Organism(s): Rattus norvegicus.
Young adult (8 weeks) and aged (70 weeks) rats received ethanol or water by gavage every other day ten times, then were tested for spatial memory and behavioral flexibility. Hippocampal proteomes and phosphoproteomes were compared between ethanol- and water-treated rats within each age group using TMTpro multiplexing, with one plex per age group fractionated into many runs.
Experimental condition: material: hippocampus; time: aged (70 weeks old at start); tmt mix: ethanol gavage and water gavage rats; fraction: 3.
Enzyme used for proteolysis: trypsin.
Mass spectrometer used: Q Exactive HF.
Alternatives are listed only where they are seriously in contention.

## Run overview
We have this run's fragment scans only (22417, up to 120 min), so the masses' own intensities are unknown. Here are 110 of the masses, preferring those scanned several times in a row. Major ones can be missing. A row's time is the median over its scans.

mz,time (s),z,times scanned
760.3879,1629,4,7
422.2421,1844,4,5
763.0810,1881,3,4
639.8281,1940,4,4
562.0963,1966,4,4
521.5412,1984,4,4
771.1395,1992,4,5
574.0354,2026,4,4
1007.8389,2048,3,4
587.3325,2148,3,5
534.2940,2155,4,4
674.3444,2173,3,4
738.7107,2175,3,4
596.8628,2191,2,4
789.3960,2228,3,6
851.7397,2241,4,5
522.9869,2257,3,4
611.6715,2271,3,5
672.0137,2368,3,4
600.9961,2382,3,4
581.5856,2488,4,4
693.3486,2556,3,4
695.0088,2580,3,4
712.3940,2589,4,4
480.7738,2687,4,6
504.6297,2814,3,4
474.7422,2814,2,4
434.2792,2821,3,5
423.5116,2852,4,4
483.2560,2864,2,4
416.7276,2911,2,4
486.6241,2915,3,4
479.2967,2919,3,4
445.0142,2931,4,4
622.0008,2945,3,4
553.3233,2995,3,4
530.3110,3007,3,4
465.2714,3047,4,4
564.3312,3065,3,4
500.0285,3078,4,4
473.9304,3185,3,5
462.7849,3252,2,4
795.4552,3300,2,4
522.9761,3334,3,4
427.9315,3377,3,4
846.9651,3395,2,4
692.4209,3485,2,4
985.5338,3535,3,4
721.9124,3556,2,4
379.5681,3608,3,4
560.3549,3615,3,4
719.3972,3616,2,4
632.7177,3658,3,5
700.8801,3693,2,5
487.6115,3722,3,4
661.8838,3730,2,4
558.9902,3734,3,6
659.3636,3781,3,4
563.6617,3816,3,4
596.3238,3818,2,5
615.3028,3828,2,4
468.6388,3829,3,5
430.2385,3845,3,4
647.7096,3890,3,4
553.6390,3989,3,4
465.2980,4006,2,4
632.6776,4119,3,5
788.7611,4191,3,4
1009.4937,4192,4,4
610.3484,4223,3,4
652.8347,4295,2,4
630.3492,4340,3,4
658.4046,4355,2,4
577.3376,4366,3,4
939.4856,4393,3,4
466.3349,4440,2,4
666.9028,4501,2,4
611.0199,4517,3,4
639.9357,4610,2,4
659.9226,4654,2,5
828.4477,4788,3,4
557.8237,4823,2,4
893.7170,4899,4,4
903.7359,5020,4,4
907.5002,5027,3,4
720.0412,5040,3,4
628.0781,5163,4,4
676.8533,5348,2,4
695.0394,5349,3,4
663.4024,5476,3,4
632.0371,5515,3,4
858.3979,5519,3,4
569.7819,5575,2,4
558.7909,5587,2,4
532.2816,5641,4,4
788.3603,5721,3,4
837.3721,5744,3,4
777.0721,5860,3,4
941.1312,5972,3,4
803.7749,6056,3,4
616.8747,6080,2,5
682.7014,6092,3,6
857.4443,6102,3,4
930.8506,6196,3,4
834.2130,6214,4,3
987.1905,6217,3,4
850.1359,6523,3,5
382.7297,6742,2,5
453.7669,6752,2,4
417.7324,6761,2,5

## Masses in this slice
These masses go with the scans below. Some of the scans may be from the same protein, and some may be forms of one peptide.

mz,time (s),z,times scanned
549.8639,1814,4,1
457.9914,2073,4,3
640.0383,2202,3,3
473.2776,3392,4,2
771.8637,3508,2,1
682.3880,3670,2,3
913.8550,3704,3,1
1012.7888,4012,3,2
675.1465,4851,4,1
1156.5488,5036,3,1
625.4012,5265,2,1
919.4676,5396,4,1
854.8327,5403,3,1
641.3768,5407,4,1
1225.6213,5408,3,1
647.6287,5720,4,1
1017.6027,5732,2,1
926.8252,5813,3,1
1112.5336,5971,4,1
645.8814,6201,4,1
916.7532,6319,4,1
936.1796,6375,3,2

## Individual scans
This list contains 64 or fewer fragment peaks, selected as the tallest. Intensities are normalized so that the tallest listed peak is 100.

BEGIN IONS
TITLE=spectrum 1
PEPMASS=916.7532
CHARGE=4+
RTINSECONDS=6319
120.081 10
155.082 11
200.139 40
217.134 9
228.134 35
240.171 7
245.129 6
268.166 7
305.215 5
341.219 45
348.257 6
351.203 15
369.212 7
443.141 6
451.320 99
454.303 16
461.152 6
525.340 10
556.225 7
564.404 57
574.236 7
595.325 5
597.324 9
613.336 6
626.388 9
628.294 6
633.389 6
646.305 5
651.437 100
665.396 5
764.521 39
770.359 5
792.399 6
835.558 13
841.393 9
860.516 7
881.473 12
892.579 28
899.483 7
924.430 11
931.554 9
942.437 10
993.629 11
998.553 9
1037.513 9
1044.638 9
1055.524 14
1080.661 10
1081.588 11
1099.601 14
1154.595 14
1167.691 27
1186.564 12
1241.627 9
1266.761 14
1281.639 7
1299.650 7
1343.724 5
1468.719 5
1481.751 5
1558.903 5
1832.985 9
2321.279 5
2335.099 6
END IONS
Fragment matches: 120.08 -> imm(F); 155.08 -> internal-PG; 200.14 -> a2; 217.13 -> internal-PF-CO; 228.13 -> b2; 245.13 -> internal-PF; 268.17 -> internal-PGI; 305.22 -> intact tag; 341.22 -> b3; 369.21 -> internal-PGIT; 451.32 -> y1; 454.30 -> b4; 461.15 -> internal-DEDT; 525.34 -> b5; 564.40 -> y2; 597.32 -> internal-PGITID; 613.34 -> internal-PFPGIT; 626.39 -> b6; 651.44 -> y3; 665.40 -> b7-H2O; 764.52 -> y4; 835.56 -> y5; 881.47 -> b9-H2O; 892.58 -> y6; 899.48 -> b9; 993.63 -> y7; 998.55 -> b10; 1080.66 -> y8; 1081.59 -> b11-H2O; 1099.60 -> b11; 1167.69 -> y9; 1266.76 -> y10; 1343.72 -> b13; 2321.28 -> y20
Top hit: NILIATGSEVTPFPGITIDEDTIVSSTGALSLK(tmtpro) (prob. 99%)
From: Dihydrolipoyl dehydrogenase, mitochondrial (Dld, Q6P6R2)

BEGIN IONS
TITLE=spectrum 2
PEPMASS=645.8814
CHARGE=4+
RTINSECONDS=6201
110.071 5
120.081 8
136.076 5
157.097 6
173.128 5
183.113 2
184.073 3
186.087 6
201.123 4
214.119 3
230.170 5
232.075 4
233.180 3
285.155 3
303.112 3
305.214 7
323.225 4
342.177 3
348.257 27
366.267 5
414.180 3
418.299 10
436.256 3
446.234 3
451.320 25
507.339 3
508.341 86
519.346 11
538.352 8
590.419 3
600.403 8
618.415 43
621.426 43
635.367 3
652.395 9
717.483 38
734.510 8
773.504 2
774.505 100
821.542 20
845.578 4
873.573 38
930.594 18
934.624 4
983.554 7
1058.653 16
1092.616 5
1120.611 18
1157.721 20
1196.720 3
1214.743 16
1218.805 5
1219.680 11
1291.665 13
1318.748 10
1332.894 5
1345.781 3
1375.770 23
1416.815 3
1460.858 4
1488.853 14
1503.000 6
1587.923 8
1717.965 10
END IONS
Fragment matches: 110.07 -> imm(H); 120.08 -> imm(F); 305.21 -> intact tag; 451.32 -> y1; 538.35 -> y2; 635.37 -> y3-NH3; 652.40 -> y3; 983.55 -> b6; 1092.62 -> a7; 1120.61 -> b7; 1219.68 -> b8; 1318.75 -> b9; 1375.77 -> b10; 1460.86 -> a11; 1488.85 -> b11; 1587.92 -> b12
Top hit: (tmtpro)-FGLVFDHVVGIVEVINSK(tmtpro) (prob. 99%)
From: Adenylyl cyclase-associated protein 2 (Cap2, P52481)

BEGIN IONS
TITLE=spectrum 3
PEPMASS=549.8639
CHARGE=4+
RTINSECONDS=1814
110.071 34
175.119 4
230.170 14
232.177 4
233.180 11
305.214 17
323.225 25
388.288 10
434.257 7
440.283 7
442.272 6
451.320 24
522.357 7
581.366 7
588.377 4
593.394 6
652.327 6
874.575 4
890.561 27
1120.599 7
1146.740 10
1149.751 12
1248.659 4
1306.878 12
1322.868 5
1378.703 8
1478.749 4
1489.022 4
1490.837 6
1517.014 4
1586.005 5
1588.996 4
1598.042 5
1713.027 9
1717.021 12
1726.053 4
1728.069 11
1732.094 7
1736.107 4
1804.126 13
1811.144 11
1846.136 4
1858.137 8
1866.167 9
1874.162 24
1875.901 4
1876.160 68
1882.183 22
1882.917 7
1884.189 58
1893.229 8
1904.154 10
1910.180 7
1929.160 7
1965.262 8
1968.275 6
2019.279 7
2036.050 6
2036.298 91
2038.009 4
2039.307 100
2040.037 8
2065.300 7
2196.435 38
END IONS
Fragment matches: 110.07 -> imm(H); 305.21 -> intact tag; 442.27 -> b1; 451.32 -> y1; 522.36 -> y2; 593.39 -> y3; 874.58 -> b2; 890.56 -> y6; 1306.88 -> b3; 1322.87 -> y7; 1489.02 -> a5; 1517.01 -> b5; 2196.44 -> parent
Top hit: (tmtpro)-HK(tmtpro)K(tmtpro)PLSAAK(tmtpro) (prob. 90%)
From: Sorbin and SH3 domain containing 1 (Sorbs1, A0ABK0LDC1)

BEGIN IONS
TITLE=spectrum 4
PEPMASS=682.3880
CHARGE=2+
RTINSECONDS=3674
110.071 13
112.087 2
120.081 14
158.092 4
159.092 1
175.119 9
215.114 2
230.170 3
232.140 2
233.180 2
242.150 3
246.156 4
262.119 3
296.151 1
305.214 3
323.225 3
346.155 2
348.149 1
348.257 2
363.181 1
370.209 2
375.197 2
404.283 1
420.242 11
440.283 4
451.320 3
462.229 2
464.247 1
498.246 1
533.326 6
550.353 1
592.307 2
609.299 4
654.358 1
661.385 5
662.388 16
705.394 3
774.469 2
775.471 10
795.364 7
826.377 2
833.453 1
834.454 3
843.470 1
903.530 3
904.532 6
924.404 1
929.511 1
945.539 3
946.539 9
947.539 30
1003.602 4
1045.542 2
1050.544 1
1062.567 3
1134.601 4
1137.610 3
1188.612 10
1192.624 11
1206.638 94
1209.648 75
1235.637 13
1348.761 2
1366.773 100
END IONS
Fragment matches: 112.09 -> imm(R-NH3); 158.09 -> y1-NH3; 175.12 -> y1; 215.11 -> y2-NH3; 232.14 -> y2; 305.21 -> intact tag; 346.16 -> y3-NH3; 363.18 -> y3; 420.24 -> b1; 533.33 -> b2; 661.39 -> b3; 774.47 -> b4
Top hit: (tmtpro)-DIQIQVMGR (prob. 90%)
From: Adenylyl cyclase-associated protein 2 (Cap2, P52481)

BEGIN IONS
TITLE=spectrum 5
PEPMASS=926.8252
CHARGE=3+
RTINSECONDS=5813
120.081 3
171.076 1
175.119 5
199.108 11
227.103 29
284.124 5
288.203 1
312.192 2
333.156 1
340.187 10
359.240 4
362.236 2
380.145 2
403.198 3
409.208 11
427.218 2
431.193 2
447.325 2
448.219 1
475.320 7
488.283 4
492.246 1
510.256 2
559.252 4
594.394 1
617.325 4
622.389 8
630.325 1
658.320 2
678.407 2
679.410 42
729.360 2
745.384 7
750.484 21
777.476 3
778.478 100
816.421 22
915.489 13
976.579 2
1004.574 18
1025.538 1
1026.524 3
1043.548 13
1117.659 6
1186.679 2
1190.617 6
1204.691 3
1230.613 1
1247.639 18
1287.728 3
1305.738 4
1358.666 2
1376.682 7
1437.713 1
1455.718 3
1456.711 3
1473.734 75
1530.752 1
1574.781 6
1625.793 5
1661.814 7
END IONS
Fragment matches: 120.08 -> imm(F); 175.12 -> y1; 199.11 -> internal-TP; 227.10 -> internal-PE; 284.12 -> internal-PEG; 288.20 -> y2; 333.16 -> internal-GFQ; 340.19 -> internal-PEL; 359.24 -> y3; 362.24 -> b1; 427.22 -> internal-PELS; 431.19 -> internal-PEGF; 447.33 -> a2; 475.32 -> b2; 488.28 -> y4; 559.25 -> internal-PEGFQ; 594.39 -> a3; 617.33 -> y5; 622.39 -> b3; 658.32 -> internal-PEGFQV; 679.41 -> b4; 745.38 -> y6; 750.48 -> a5; 778.48 -> b5; 816.42 -> y7; 915.49 -> y8; 976.58 -> a7; 1004.57 -> b7; 1025.54 -> y9-H2O; 1026.52 -> y9-NH3; 1043.55 -> y9; 1117.66 -> b8; 1186.68 -> b9-H2O; 1190.62 -> y10; 1204.69 -> b9; 1230.61 -> y11-NH3; 1247.64 -> y11; 1287.73 -> b10-H2O; 1305.74 -> b10; 1358.67 -> y12-H2O; 1376.68 -> y12; 1455.72 -> y13-H2O; 1456.71 -> y13-NH3; 1473.73 -> y13; 1574.78 -> y14; 1661.81 -> y15
Top hit: (tmtpro)-GLFGVPELSTPEGFQVAQEEALR (prob. 99%)
From: Mitochondrial intermediate peptidase (Mipep, Q01992)

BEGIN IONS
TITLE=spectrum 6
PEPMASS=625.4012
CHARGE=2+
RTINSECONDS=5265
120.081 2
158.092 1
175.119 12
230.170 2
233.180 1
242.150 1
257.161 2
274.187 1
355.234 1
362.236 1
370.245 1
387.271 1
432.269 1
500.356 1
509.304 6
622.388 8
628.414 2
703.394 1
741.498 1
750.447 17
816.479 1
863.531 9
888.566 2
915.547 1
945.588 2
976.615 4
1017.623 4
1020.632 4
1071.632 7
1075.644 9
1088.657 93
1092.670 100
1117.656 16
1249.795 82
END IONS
Fragment matches: 120.08 -> imm(F); 158.09 -> y1-NH3; 175.12 -> y1; 257.16 -> y2-NH3; 274.19 -> y2; 362.24 -> b1; 370.25 -> y3-NH3; 387.27 -> y3; 500.36 -> y4; 509.30 -> b2; 622.39 -> b3; 628.41 -> y5; 741.50 -> y6; 750.45 -> b4; 863.53 -> b5; 888.57 -> y7; 976.62 -> b6; 1249.80 -> parent
Top hit: (tmtpro)-GFIQLLVR (prob. 99%)
From: Cytosolic 10-formyltetrahydrofolate dehydrogenase (Aldh1l1, P28037)

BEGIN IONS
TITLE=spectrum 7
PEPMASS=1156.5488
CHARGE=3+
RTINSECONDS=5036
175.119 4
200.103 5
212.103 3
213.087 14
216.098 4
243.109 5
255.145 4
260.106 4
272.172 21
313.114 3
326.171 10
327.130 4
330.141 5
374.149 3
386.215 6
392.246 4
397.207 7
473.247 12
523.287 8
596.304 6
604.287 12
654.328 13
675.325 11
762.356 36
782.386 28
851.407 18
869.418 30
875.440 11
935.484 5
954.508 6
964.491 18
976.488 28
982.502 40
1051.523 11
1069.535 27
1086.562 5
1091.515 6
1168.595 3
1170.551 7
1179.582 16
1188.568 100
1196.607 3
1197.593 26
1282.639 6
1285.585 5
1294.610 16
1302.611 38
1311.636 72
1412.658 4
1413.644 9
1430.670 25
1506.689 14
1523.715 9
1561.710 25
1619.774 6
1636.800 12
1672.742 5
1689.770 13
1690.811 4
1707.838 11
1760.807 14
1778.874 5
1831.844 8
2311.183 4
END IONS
Fragment matches: 175.12 -> y1; 200.10 -> internal-AQ; 212.10 -> internal-NP; 213.09 -> internal-PD; 216.10 -> internal-QS; 243.11 -> internal-QN; 255.15 -> y2-NH3; 260.11 -> internal-MQ; 272.17 -> y2; 326.17 -> internal-PDL; 327.13 -> internal-NPD; 330.14 -> internal-SQN; 374.15 -> internal-MQN; 386.22 -> y3; 392.25 -> b1; 397.21 -> internal-PDLA; 473.25 -> y4; 523.29 -> b2; 596.30 -> internal-PDLAAQ; 604.29 -> y5; 654.33 -> b3; 675.33 -> y6; 762.36 -> y7; 782.39 -> b4; 851.41 -> b5-H2O; 869.42 -> b5; 875.44 -> y8; 954.51 -> a6; 964.49 -> b6-H2O; 976.49 -> y9; 982.50 -> b6; 1051.52 -> b7-H2O; 1069.54 -> b7; 1091.52 -> y10; 1170.55 -> y11-H2O; 1179.58 -> b8-H2O; 1188.57 -> y11; 1197.59 -> b8; 1285.59 -> y12-NH3; 1294.61 -> b9-NH3; 1302.61 -> y12; 1311.64 -> b9; 1412.66 -> y13-H2O; 1413.64 -> y13-NH3; 1430.67 -> y13; 1506.69 -> b11-NH3; 1523.72 -> b11; 1561.71 -> y14; 1619.77 -> b12-NH3; 1636.80 -> b12; 1672.74 -> y15-NH3; 1689.77 -> y15; 1690.81 -> b13-NH3; 1707.84 -> b13; 1760.81 -> y16; 1778.87 -> b14; 1831.84 -> y17
Top hit: (tmtpro)-SMMQSLSQNPDLAAQMQNPDTLSAMSNPR (prob. 99%)
From: Ubiquilin 1, isoform CRA_b (Ubqln1, A6KAL1)

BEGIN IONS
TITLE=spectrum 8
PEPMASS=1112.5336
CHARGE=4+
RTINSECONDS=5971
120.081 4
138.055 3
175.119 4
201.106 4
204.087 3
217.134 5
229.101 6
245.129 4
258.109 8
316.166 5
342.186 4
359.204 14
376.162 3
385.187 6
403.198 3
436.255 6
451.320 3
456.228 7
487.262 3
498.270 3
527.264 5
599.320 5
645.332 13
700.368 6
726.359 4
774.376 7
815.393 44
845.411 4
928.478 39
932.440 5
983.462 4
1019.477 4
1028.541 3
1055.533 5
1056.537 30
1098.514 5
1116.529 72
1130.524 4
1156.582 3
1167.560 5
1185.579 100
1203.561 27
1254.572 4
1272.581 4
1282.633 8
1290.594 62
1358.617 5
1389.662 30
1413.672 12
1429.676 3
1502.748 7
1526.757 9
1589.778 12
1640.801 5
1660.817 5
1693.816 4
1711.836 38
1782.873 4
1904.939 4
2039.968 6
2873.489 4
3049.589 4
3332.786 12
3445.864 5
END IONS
Fragment matches: 120.08 -> imm(F); 175.12 -> y1; 201.11 -> internal-PM-CO; 217.13 -> internal-PF-CO; 229.10 -> internal-PM; 245.13 -> internal-PF; 258.11 -> internal-QE; 316.17 -> internal-PFA; 342.19 -> internal-PML; 359.20 -> y3; 376.16 -> internal-FGGN; 403.20 -> internal-PFAS; 436.26 -> b1; 456.23 -> internal-PMLN; 487.26 -> y4; 527.26 -> internal-PMLNA; 599.32 -> b2; 645.33 -> y6; 700.37 -> b3; 774.38 -> y7; 815.39 -> b4; 845.41 -> y8; 928.48 -> b5; 932.44 -> y9; 1019.48 -> y10; 1028.54 -> a6; 1056.54 -> b6; 1098.51 -> y11-H2O; 1116.53 -> y11; 1167.56 -> b7-H2O; 1185.58 -> b7; 1203.56 -> y12; 1272.58 -> y13-H2O; 1282.63 -> b8; 1290.59 -> y13; 1389.66 -> y14; 1413.67 -> b9; 1502.75 -> y15; 1526.76 -> b10; 1589.78 -> y16; 1640.80 -> b11; 1660.82 -> y17; 1693.82 -> b12-H2O; 1711.84 -> b12; 1782.87 -> b13; 1904.94 -> y19; 2039.97 -> b15
Top hit: (tmtpro)-MYTDIQEPMLNAAQEQFGGNPFASLVSSPSSAEGTQPSR (prob. 99%)
From: Ubiquilin 1, isoform CRA_b (Ubqln1, A6KAL1)

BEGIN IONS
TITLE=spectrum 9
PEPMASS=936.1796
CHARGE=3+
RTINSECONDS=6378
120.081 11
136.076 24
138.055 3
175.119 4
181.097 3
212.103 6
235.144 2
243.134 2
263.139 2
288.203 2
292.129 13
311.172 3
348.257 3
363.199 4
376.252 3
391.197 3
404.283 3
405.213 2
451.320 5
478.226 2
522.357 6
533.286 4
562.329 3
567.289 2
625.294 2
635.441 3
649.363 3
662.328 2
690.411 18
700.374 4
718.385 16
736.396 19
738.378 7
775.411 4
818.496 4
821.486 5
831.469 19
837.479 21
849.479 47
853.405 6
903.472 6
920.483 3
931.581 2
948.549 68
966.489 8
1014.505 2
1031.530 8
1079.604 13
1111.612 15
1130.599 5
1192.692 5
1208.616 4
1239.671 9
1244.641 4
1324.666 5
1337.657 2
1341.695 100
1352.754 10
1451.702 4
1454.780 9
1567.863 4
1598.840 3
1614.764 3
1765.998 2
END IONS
Fragment matches: 136.08 -> imm(Y); 175.12 -> y1; 212.10 -> internal-PN; 235.14 -> internal-VY-CO; 243.13 -> internal-LE; 263.14 -> internal-VY; 288.20 -> y2; 292.13 -> internal-YQ; 311.17 -> internal-PNV; 348.26 -> a1; 376.25 -> b1; 391.20 -> internal-VYQ; 405.21 -> internal-YQL; 533.29 -> y4; 562.33 -> b2; 567.29 -> internal-PNVQQ; 649.36 -> b3; 662.33 -> y5; 718.39 -> b4-H2O; 736.40 -> b4; 775.41 -> y6; 821.49 -> a5; 831.47 -> b5-H2O; 849.48 -> b5; 903.47 -> y7; 948.55 -> b6; 1014.51 -> y8-NH3; 1031.53 -> y8; 1111.61 -> b7; 1130.60 -> y9; 1239.67 -> b8; 1244.64 -> y10; 1324.67 -> y11-NH3; 1341.70 -> y11; 1352.75 -> b9; 1454.78 -> y12; 1567.86 -> y13
Top hit: (tmtpro)-AWSSIVYQLIPNVQQLEMNLR (prob. 99%)
From: Ras-related GTP-binding protein B (RragB, Q63487) (or a close relative)

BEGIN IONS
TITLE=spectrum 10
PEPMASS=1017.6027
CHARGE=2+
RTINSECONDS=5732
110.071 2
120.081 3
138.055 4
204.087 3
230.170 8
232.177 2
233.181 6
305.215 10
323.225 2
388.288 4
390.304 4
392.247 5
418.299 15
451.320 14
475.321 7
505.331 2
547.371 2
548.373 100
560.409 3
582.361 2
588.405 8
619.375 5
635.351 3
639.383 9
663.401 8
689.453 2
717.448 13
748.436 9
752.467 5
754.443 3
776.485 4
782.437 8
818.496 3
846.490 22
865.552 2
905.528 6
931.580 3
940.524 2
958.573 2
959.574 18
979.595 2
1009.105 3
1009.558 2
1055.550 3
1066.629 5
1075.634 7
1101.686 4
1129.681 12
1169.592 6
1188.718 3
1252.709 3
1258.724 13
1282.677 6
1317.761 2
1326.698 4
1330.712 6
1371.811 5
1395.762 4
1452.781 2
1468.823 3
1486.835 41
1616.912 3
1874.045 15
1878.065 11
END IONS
Fragment matches: 305.22 -> intact tag; 390.30 -> a1; 418.30 -> b1; 451.32 -> y1; 475.32 -> b2; 548.37 -> y2; 560.41 -> a3; 588.41 -> b3; 663.40 -> y3; 689.45 -> a4; 717.45 -> b4; 776.49 -> y4; 818.50 -> a5; 846.49 -> b5; 905.53 -> y5; 931.58 -> a6; 959.57 -> b6; 1075.63 -> y7; 1101.69 -> a8; 1129.68 -> b8; 1188.72 -> y8; 1258.72 -> b9; 1317.76 -> y9; 1371.81 -> b10; 1468.82 -> b11-H2O; 1486.84 -> b11; 1616.91 -> y12
Top hit: (tmtpro)-LGLEELGIELDPK(tmtpro) (prob. 99%)
From: Dihydrolipoyl dehydrogenase, mitochondrial (Dld, Q6P6R2)

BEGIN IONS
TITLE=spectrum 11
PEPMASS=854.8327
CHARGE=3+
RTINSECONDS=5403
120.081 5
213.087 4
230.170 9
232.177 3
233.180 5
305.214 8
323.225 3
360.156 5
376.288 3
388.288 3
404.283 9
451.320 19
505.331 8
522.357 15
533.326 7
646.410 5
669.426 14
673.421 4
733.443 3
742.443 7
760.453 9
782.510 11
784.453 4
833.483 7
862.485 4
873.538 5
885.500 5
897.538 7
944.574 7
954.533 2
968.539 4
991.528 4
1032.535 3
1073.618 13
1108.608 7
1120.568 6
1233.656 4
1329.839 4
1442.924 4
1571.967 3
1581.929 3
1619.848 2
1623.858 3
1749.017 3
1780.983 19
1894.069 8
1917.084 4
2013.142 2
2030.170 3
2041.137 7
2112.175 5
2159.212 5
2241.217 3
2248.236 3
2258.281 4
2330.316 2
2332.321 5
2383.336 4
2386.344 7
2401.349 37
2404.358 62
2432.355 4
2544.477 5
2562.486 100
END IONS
Fragment matches: 120.08 -> imm(F); 305.21 -> intact tag; 376.29 -> a1; 404.28 -> b1; 451.32 -> y1; 505.33 -> a2; 522.36 -> y2; 533.33 -> b2; 646.41 -> b3; 669.43 -> y3; 733.44 -> b4; 782.51 -> y4; 833.48 -> b9^2; 862.49 -> b5; 897.54 -> y5; 991.53 -> b6; 1120.57 -> b7; 1233.66 -> b8; 1329.84 -> y6; 1442.92 -> y7; 1571.97 -> y8; 1780.98 -> b10; 1894.07 -> b11; 1917.08 -> y11; 2013.14 -> y12-NH3; 2030.17 -> y12; 2041.14 -> b12; 2112.18 -> b13; 2159.21 -> y13; 2562.49 -> parent
Top hit: (tmtpro)-VELSEEELK(tmtpro)DLFAK(tmtpro) (prob. 99%)
From: X-ray repair cross-complementing protein 6 (G22p1, Q8VIB1)

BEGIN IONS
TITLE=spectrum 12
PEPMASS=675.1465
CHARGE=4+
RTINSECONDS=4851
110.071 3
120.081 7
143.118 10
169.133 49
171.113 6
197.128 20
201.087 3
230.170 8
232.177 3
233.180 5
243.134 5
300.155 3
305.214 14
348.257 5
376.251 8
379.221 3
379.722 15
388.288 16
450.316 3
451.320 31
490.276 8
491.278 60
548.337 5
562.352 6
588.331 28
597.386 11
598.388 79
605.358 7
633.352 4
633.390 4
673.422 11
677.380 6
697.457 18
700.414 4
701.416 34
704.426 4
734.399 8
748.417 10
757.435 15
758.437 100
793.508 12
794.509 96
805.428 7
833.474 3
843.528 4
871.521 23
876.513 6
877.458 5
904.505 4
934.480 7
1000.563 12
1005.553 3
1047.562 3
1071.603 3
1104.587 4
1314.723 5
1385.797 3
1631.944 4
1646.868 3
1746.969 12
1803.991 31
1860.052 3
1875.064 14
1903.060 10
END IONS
Fragment matches: 120.08 -> imm(F); 143.12 -> internal-LG-CO; 169.13 -> internal-VP-CO; 171.11 -> internal-LG; 197.13 -> internal-VP; 201.09 -> internal-EA; 243.13 -> internal-LE; 300.16 -> internal-GLE; 305.21 -> intact tag; 348.26 -> a1; 376.25 -> b1; 451.32 -> y1; 491.28 -> b2; 548.34 -> internal-K(tmtpro)D; 562.35 -> internal-EK(tmtpro); 588.33 -> b3; 598.39 -> y2; 605.36 -> internal-K(tmtpro)DG; 633.39 -> internal-AEK(tmtpro); 673.42 -> a4; 677.38 -> internal-EK(tmtpro)D; 697.46 -> y3; 701.42 -> b4; 704.43 -> internal-K(tmtpro)DGV; 734.40 -> internal-EK(tmtpro)DG; 748.42 -> internal-AEK(tmtpro)D; 758.44 -> b5; 794.51 -> y4; 843.53 -> a6; 871.52 -> b6; 1000.56 -> b7; 1071.60 -> b8
Top hit: (tmtpro)-ADPLGLEAEK(tmtpro)DGVPVFK(tmtpro) (prob. 99%)
From: Cytosolic 10-formyltetrahydrofolate dehydrogenase (Aldh1l1, P28037)

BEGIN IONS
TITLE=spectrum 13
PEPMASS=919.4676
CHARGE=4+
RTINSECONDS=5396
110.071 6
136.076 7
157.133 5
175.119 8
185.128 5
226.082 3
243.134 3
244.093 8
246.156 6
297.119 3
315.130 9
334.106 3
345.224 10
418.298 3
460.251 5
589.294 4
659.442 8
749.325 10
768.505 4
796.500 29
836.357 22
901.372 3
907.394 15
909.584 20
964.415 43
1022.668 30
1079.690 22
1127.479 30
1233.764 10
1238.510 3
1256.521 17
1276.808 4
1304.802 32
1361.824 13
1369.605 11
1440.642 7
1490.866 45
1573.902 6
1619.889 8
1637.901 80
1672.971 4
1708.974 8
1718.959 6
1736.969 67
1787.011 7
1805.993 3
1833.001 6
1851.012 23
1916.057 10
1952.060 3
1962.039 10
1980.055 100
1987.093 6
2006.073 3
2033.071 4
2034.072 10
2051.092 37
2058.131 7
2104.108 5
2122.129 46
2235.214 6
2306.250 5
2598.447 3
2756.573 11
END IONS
Fragment matches: 110.07 -> imm(H); 136.08 -> imm(Y); 157.13 -> internal-AL-CO; 175.12 -> y1; 185.13 -> internal-AL; 226.08 -> internal-NE-H2O; 243.13 -> internal-LE; 244.09 -> internal-NE; 246.16 -> y2; 297.12 -> internal-NEA-H2O; 315.13 -> internal-NEA; 334.11 -> internal-GEM(ox); 345.22 -> y3; 418.30 -> b1; 460.25 -> y4; 589.29 -> y5; 659.44 -> b4; 749.33 -> y6; 768.51 -> a5; 796.50 -> b5; 836.36 -> y7; 907.39 -> y8; 909.58 -> b6; 964.42 -> y9; 1022.67 -> b7; 1079.69 -> b8; 1127.48 -> y10; 1233.76 -> b10; 1238.51 -> y11-H2O; 1256.52 -> y11; 1276.81 -> a11; 1304.80 -> b11; 1361.82 -> b12; 1369.61 -> y12; 1440.64 -> y13; 1490.87 -> b13; 1573.90 -> b14-CH4SO; 1619.89 -> b14-H2O; 1637.90 -> b14; 1672.97 -> b15-CH4SO; 1708.97 -> a15; 1718.96 -> b15-H2O; 1736.97 -> b15; 1787.01 -> b16-CH4SO; 1833.00 -> b16-H2O; 1851.01 -> b16; 1916.06 -> b17-CH4SO; 1952.06 -> a17; 1962.04 -> b17-H2O; 1980.06 -> b17; 1987.09 -> b18-CH4SO; 2033.07 -> b18-H2O; 2034.07 -> b18-NH3; 2051.09 -> b18; 2058.13 -> b19-CH4SO; 2104.11 -> b19-H2O; 2122.13 -> b19; 2235.21 -> b20; 2306.25 -> b21
Top hit: (tmtpro)-ILGAHILGPGAGEM(ox)VNEAALALEYGASC(cam)EDVAR (prob. 99%)
From: Dihydrolipoyl dehydrogenase, mitochondrial (Dld, Q6P6R2)

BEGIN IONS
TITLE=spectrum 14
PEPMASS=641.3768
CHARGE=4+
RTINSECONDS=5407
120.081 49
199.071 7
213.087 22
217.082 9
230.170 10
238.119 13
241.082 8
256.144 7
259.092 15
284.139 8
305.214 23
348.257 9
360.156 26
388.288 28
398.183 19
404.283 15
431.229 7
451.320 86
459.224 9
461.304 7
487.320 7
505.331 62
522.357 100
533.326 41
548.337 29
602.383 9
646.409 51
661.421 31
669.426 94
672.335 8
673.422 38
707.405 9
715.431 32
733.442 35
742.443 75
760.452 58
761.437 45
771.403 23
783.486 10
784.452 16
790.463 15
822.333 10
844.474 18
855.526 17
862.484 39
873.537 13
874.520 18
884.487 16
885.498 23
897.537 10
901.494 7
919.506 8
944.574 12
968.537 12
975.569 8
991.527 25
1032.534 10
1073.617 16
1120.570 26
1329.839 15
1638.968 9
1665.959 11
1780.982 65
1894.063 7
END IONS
Same neutral mass as scan 11, in a different charge state and at about the same time. Shared peaks include scan 11's b7, b10, b11, y1, y2, y3, y5 and y6.
Fragment matches: 120.08 -> imm(F); 199.07 -> internal-SE-H2O; 217.08 -> internal-SE; 241.08 -> internal-EE-H2O; 259.09 -> internal-EE; 305.21 -> intact tag; 404.28 -> b1; 451.32 -> y1; 505.33 -> a2; 522.36 -> y2; 533.33 -> b2; 548.34 -> internal-K(tmtpro)D; 646.41 -> b3; 661.42 -> internal-LK(tmtpro)D; 669.43 -> y3; 715.43 -> b4-H2O; 733.44 -> b4; 790.46 -> internal-ELK(tmtpro)D; 844.47 -> b5-H2O; 862.48 -> b5; 897.54 -> y5; 991.53 -> b6; 1120.57 -> b7; 1329.84 -> y6; 1665.96 -> b9; 1780.98 -> b10; 1894.06 -> b11
Top hit: (tmtpro)-VELSEEELK(tmtpro)DLFAK(tmtpro) (prob. 99%)
From: X-ray repair cross-complementing protein 6 (G22p1, Q8VIB1)

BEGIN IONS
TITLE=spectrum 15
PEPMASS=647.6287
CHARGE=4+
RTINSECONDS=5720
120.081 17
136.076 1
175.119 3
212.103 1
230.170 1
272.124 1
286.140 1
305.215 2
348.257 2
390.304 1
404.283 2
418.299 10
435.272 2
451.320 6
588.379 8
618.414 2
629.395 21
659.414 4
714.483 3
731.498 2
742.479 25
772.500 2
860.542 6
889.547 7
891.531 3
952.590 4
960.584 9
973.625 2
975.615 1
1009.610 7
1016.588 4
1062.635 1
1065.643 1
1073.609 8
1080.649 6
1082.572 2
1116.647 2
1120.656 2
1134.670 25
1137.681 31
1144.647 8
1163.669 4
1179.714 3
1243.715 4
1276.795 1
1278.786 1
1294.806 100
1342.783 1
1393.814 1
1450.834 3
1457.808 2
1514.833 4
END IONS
Fragment matches: 120.08 -> imm(F); 272.12 -> internal-GDV; 286.14 -> internal-IGD; 305.22 -> intact tag; 390.30 -> a1; 418.30 -> b1; 451.32 -> y1; 588.38 -> y2; 629.40 -> b3; 659.41 -> y3; 714.48 -> a4; 742.48 -> b4; 772.50 -> y4; 889.55 -> b5; 952.59 -> y6-CH4SO; 960.58 -> b6; 1009.61 -> y7-CH4SO; 1016.59 -> y6; 1073.61 -> y7; 1080.65 -> y8-CH4SO; 1144.65 -> y8; 1179.71 -> y9-CH4SO; 1243.72 -> y9; 1278.79 -> y10-CH4SO; 1342.78 -> y10; 1393.81 -> y11-CH4SO; 1450.83 -> y12-CH4SO; 1457.81 -> y11; 1514.83 -> y12
Top hit: (tmtpro)-IPNIFAIGDVVAGPM(ox)LAHK(tmtpro) (prob. 99%)
From: Dihydrolipoyl dehydrogenase, mitochondrial (Dld, Q6P6R2)
Probable second peptide in the scan: (tmtpro)-VTILELFR, 2+, precursor 647.91. Ions: 175.12 -> y1; 435.27 -> y3; 618.41 -> b3; 731.50 -> b4; 860.54 -> b5; 891.53 -> y7; 973.63 -> b6

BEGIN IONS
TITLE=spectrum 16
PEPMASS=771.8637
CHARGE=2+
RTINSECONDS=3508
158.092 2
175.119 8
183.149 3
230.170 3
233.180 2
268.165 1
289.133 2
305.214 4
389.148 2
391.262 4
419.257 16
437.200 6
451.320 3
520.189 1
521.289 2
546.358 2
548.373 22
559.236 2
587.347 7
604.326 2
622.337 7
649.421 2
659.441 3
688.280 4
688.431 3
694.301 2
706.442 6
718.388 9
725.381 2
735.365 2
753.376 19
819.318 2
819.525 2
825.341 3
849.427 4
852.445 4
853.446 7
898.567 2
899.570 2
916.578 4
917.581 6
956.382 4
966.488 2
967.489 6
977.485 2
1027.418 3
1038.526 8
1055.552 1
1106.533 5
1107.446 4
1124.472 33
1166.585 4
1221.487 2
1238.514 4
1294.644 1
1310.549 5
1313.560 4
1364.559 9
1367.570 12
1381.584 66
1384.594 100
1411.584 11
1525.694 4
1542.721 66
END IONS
Fragment matches: 158.09 -> y1-NH3; 175.12 -> y1; 289.13 -> y2-NH3; 305.21 -> intact tag; 389.15 -> internal-MQE; 391.26 -> a1; 419.26 -> b1; 437.20 -> y3; 520.19 -> internal-MMQE; 559.24 -> internal-PAMMQ; 587.35 -> b3; 688.28 -> internal-PAMMQE; 694.30 -> y5; 718.39 -> b4; 825.34 -> y6; 849.43 -> b5; 956.38 -> y7; 977.49 -> b6; 1027.42 -> y8; 1106.53 -> b7; 1107.45 -> y9-NH3; 1124.47 -> y9; 1542.72 -> parent
Top hit: (tmtpro)-NPAMMQEMMR (prob. 99%)
From: Ubiquilin 1, isoform CRA_b (Ubqln1, A6KAL1)

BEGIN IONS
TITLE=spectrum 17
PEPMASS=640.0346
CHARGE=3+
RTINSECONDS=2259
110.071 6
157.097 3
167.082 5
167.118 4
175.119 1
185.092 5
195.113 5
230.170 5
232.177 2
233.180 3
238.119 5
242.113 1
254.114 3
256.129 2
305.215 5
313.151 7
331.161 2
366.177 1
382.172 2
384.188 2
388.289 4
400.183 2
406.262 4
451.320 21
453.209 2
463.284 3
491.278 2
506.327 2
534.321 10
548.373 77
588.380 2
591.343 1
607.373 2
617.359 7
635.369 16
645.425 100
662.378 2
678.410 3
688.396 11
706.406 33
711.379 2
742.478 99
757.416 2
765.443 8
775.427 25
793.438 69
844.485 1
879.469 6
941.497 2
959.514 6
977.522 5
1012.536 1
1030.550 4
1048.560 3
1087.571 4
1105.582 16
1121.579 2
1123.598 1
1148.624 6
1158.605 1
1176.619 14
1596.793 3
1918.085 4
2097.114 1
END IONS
Fragment matches: 157.10 -> internal-SP-CO; 167.08 -> internal-SP-H2O; 167.12 -> internal-PP-CO; 185.09 -> internal-SP; 195.11 -> internal-PP; 238.12 -> internal-ASP-H2O; 256.13 -> internal-ASP; 305.22 -> intact tag; 313.15 -> internal-PSAG; 331.16 -> internal-ATAS; 384.19 -> internal-PSAGA; 406.26 -> b1; 451.32 -> y1; 463.28 -> b2; 506.33 -> a3; 534.32 -> b3; 548.37 -> y2; 607.37 -> a4; 617.36 -> b4-H2O; 635.37 -> b4; 645.43 -> y3; 678.41 -> a5; 688.40 -> b5-H2O; 706.41 -> b5; 742.48 -> y4; 765.44 -> a6; 775.43 -> b6-H2O; 793.44 -> b6; 959.51 -> b8-H2O; 977.52 -> b8; 1030.55 -> b9-H2O; 1048.56 -> b9; 1087.57 -> b10-H2O; 1105.58 -> b10; 1148.62 -> a11; 1158.61 -> b11-H2O; 1176.62 -> b11; 1918.09 -> parent
Top hit: (tmtpro)-TGATASPSAGAPPPK(tmtpro) (prob. 99%)
From: A-kinase anchor protein 1, mitochondrial (Akap1, O88884)

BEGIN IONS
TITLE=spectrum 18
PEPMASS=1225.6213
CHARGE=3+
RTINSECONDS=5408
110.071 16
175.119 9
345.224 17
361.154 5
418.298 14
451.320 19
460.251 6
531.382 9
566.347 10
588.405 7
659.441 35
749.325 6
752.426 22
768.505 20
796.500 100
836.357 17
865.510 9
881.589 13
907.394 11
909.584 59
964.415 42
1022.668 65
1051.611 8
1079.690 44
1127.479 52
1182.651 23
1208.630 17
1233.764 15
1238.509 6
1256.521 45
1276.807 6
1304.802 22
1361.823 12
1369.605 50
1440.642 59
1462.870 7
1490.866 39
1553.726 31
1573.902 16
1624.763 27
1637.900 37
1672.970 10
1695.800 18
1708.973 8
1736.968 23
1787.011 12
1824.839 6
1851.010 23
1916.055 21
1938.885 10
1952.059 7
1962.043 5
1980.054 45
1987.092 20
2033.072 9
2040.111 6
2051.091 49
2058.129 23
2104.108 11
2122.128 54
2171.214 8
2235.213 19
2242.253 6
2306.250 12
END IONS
The same neutral mass as scan 13, in a different charge state and at about the same time. The peaks in common include scan 13's y6, y7, y8, y9, y10, y11, y12 and y13.
Fragment matches: 110.07 -> imm(H); 175.12 -> y1; 345.22 -> y3; 361.15 -> internal-M(ox)VN; 418.30 -> b1; 460.25 -> y4; 531.38 -> b2; 588.41 -> b3; 659.44 -> b4; 749.33 -> y6; 768.51 -> a5; 796.50 -> b5; 836.36 -> y7; 881.59 -> a6; 907.39 -> y8; 909.58 -> b6; 964.42 -> y9; 1022.67 -> b7; 1079.69 -> b8; 1127.48 -> y10; 1233.76 -> b10; 1238.51 -> y11-H2O; 1256.52 -> y11; 1276.81 -> a11; 1304.80 -> b11; 1361.82 -> b12; 1369.61 -> y12; 1440.64 -> y13; 1462.87 -> a13; 1490.87 -> b13; 1553.73 -> y14; 1573.90 -> b14-CH4SO; 1624.76 -> y15; 1637.90 -> b14; 1672.97 -> b15-CH4SO; 1695.80 -> y16; 1708.97 -> a15; 1736.97 -> b15; 1787.01 -> b16-CH4SO; 1824.84 -> y17; 1851.01 -> b16; 1916.06 -> b17-CH4SO; 1938.89 -> y18; 1952.06 -> a17; 1962.04 -> b17-H2O; 1980.05 -> b17; 1987.09 -> b18-CH4SO; 2033.07 -> b18-H2O; 2051.09 -> b18; 2058.13 -> b19-CH4SO; 2104.11 -> b19-H2O; 2122.13 -> b19; 2171.21 -> b20-CH4SO; 2235.21 -> b20; 2242.25 -> b21-CH4SO; 2306.25 -> b21
Top hit: (tmtpro)-ILGAHILGPGAGEM(ox)VNEAALALEYGASC(cam)EDVAR (prob. 99%)
From: Dihydrolipoyl dehydrogenase, mitochondrial (Dld, Q6P6R2)

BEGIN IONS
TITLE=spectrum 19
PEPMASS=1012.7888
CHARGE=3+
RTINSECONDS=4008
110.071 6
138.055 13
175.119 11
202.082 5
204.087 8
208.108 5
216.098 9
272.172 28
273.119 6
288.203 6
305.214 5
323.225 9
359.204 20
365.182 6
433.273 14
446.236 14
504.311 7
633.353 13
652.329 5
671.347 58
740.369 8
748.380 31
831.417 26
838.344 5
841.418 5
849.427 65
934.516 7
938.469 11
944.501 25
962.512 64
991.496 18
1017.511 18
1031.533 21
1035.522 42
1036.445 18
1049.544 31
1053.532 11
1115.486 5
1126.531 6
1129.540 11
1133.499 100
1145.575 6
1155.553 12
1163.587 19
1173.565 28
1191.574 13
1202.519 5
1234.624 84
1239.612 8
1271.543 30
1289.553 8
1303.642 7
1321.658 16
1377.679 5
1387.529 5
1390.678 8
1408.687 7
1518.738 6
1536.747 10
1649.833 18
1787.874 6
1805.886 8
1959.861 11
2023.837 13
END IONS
Fragment matches: no assignments
Top hit: unassigned

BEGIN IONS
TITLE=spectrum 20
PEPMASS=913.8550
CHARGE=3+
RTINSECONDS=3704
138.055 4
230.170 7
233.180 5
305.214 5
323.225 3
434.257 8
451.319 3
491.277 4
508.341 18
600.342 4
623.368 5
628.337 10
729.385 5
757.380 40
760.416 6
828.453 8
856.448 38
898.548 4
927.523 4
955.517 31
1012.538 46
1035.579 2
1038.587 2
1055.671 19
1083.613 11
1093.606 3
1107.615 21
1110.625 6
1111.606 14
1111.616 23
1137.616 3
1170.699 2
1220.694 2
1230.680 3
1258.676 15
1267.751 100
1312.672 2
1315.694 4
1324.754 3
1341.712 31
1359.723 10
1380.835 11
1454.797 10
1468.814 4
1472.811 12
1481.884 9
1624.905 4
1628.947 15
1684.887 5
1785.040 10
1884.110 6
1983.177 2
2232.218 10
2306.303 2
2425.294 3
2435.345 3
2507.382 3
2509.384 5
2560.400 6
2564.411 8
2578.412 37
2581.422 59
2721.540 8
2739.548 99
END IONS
Fragment matches: 305.21 -> intact tag; 434.26 -> b1; 451.32 -> y1; 491.28 -> b2; 508.34 -> y2; 600.34 -> a3; 623.37 -> y3; 628.34 -> b3; 729.39 -> a4; 757.38 -> b4; 760.42 -> internal-PDK(tmtpro)D; 828.45 -> a5; 856.45 -> b5; 927.52 -> a6; 955.52 -> b6; 1012.54 -> b7; 1055.67 -> y4; 1083.61 -> a8; 1093.61 -> b8-H2O; 1107.62 -> b15-H2O^2; 1111.61 -> b8; 1170.70 -> y5; 1230.68 -> a9; 1258.68 -> b9; 1267.75 -> y6; 1341.71 -> b10-H2O; 1359.72 -> b10; 1380.84 -> y7; 1454.80 -> b11-H2O; 1472.81 -> b11; 1481.88 -> y8; 1628.95 -> y9; 1684.89 -> b13; 1785.04 -> y11; 1884.11 -> y12; 1983.18 -> y13; 2232.22 -> b15; 2306.30 -> y16; 2739.55 -> parent
Top hit: (tmtpro)-EGHEVVGVFTIPDK(tmtpro)DGK(tmtpro) (prob. 99%)
From: Cytosolic 10-formyltetrahydrofolate dehydrogenase (Aldh1l1, P28037)

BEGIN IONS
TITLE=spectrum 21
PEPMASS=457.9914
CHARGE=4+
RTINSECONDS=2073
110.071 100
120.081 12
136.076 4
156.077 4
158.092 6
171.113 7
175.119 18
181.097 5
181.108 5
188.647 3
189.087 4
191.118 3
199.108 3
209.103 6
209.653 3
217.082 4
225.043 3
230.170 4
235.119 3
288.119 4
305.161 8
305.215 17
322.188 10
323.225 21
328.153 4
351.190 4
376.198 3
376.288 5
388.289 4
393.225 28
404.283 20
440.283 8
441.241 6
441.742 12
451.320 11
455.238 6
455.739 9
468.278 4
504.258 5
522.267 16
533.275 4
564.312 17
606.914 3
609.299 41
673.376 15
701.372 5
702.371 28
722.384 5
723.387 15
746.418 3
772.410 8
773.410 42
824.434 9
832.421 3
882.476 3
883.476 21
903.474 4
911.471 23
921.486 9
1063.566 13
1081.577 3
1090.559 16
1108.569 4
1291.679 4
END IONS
Fragment matches: 110.07 -> imm(H); 120.08 -> imm(F); 158.09 -> y1-NH3; 171.11 -> internal-PT-CO; 175.12 -> y1; 181.10 -> internal-PT-H2O; 181.11 -> internal-HA-CO; 189.09 -> internal-SE-CO; 199.11 -> internal-PT; 209.10 -> internal-HA; 217.08 -> internal-SE; 235.12 -> internal-HP; 288.12 -> internal-SEA; 305.16 -> y2-NH3; 305.22 -> intact tag; 322.19 -> y2; 351.19 -> b3^2; 376.20 -> y3-NH3; 376.29 -> a1; 393.23 -> y3; 404.28 -> b1; 455.24 -> b5^2; 504.26 -> y4-H2O; 522.27 -> y4; 564.31 -> b2; 609.30 -> y5; 673.38 -> a3; 701.37 -> b3; 722.38 -> y6; 772.41 -> b4
Top hit: (tmtpro)-VC(cam)HAHPTLSEAFR (prob. 99%)
From: Dihydrolipoyl dehydrogenase, mitochondrial (Dld, Q6P6R2)

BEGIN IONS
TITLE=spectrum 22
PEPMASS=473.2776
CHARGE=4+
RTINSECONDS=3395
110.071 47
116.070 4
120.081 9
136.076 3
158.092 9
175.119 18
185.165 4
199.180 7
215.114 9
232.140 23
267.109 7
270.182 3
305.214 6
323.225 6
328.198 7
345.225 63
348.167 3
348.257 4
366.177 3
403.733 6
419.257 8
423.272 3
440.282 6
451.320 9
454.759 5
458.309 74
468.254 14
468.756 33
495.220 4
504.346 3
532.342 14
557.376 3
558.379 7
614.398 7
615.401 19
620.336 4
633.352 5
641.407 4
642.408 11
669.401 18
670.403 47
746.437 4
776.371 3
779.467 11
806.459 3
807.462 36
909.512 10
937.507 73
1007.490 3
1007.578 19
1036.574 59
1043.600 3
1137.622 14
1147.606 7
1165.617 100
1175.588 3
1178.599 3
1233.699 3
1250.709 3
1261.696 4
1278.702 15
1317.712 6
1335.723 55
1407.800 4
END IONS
Fragment matches: 110.07 -> imm(H); 158.09 -> y1-NH3; 175.12 -> y1; 215.11 -> y2-NH3; 232.14 -> y2; 270.18 -> internal-LGV; 305.21 -> intact tag; 328.20 -> y3-NH3; 345.23 -> y3; 348.17 -> internal-HEV-H2O; 366.18 -> internal-HEV; 403.73 -> b4^2; 419.26 -> b1; 458.31 -> y4; 468.25 -> b5^2; 495.22 -> internal-HEVE; 504.35 -> a2; 532.34 -> b2; 557.38 -> y5; 614.40 -> y6; 641.41 -> a3; 669.40 -> b3; 806.46 -> b4
Top hit: (tmtpro)-NLHHEVELGVLLGR (prob. 99%)
From: Oxaloacetate tautomerase FAHD1, mitochondrial (Fahd1, Q6AYQ8)

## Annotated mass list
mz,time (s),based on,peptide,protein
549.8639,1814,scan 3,(tmtpro)-HK(tmtpro)K(tmtpro)PLSAAK(tmtpro),Sorbs1
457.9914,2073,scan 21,(tmtpro)-VC(cam)HAHPTLSEAFR,Dld
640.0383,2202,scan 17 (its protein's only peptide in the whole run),(tmtpro)-TGATASPSAGAPPPK(tmtpro),Akap1 (rests on one peptide)
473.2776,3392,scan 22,(tmtpro)-NLHHEVELGVLLGR,Fahd1
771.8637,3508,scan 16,(tmtpro)-NPAMMQEMMR,Ubqln1
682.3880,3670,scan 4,(tmtpro)-DIQIQVMGR,Cap2
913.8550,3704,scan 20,(tmtpro)-EGHEVVGVFTIPDK(tmtpro)DGK(tmtpro),Aldh1l1
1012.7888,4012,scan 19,unknown,-
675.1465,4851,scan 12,(tmtpro)-ADPLGLEAEK(tmtpro)DGVPVFK(tmtpro),Aldh1l1
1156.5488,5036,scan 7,(tmtpro)-SMMQSLSQNPDLAAQMQNPDTLSAMSNPR,Ubqln1
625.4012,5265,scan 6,(tmtpro)-GFIQLLVR,Aldh1l1
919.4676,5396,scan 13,(tmtpro)-ILGAHILGPGAGEM(ox)VNEAALALEYGASC(cam)EDVAR,Dld
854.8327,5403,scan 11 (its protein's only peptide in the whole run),(tmtpro)-VELSEEELK(tmtpro)DLFAK(tmtpro),G22p1 (rests on one peptide)
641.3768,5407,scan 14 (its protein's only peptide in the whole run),(tmtpro)-VELSEEELK(tmtpro)DLFAK(tmtpro),G22p1 (rests on one peptide)
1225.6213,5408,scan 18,(tmtpro)-ILGAHILGPGAGEM(ox)VNEAALALEYGASC(cam)EDVAR,Dld
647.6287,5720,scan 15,(tmtpro)-IPNIFAIGDVVAGPM(ox)LAHK(tmtpro),Dld
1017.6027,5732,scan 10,(tmtpro)-LGLEELGIELDPK(tmtpro),Dld
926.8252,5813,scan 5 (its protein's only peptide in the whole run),(tmtpro)-GLFGVPELSTPEGFQVAQEEALR,Mipep (rests on one peptide)
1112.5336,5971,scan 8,(tmtpro)-MYTDIQEPMLNAAQEQFGGNPFASLVSSPSSAEGTQPSR,Ubqln1
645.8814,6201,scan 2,(tmtpro)-FGLVFDHVVGIVEVINSK(tmtpro),Cap2
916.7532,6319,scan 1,NILIATGSEVTPFPGITIDEDTIVSSTGALSLK(tmtpro),Dld
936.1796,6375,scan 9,(tmtpro)-AWSSIVYQLIPNVQQLEMNLR,RragB (or a close relative)

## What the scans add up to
- Scans 1, 10, 13, 15, 18 and 21: 5 peptides of Dihydrolipoyl dehydrogenase, mitochondrial (Dld, Q6P6R2). These scans cover residues 178-210, 322-334, 347-365 and 450-495 of its 509 residues.
- Scans 2 and 4: 2 peptides of Adenylyl cyclase-associated protein 2 (Cap2, P52481). These scans cover residues 381-407 of its 477 residues.
- Scans 6, 12 and 20: 3 peptides of Cytosolic 10-formyltetrahydrofolate dehydrogenase (Aldh1l1, P28037). These scans cover residues 22-55 and 386-393 of its 902 residues.
- Scans 7, 8 and 16: 3 peptides of Ubiquilin 1, isoform CRA_b (Ubqln1, A6KAL1). These scans cover residues 235-244, 266-304 and 396-424 of its 554 residues.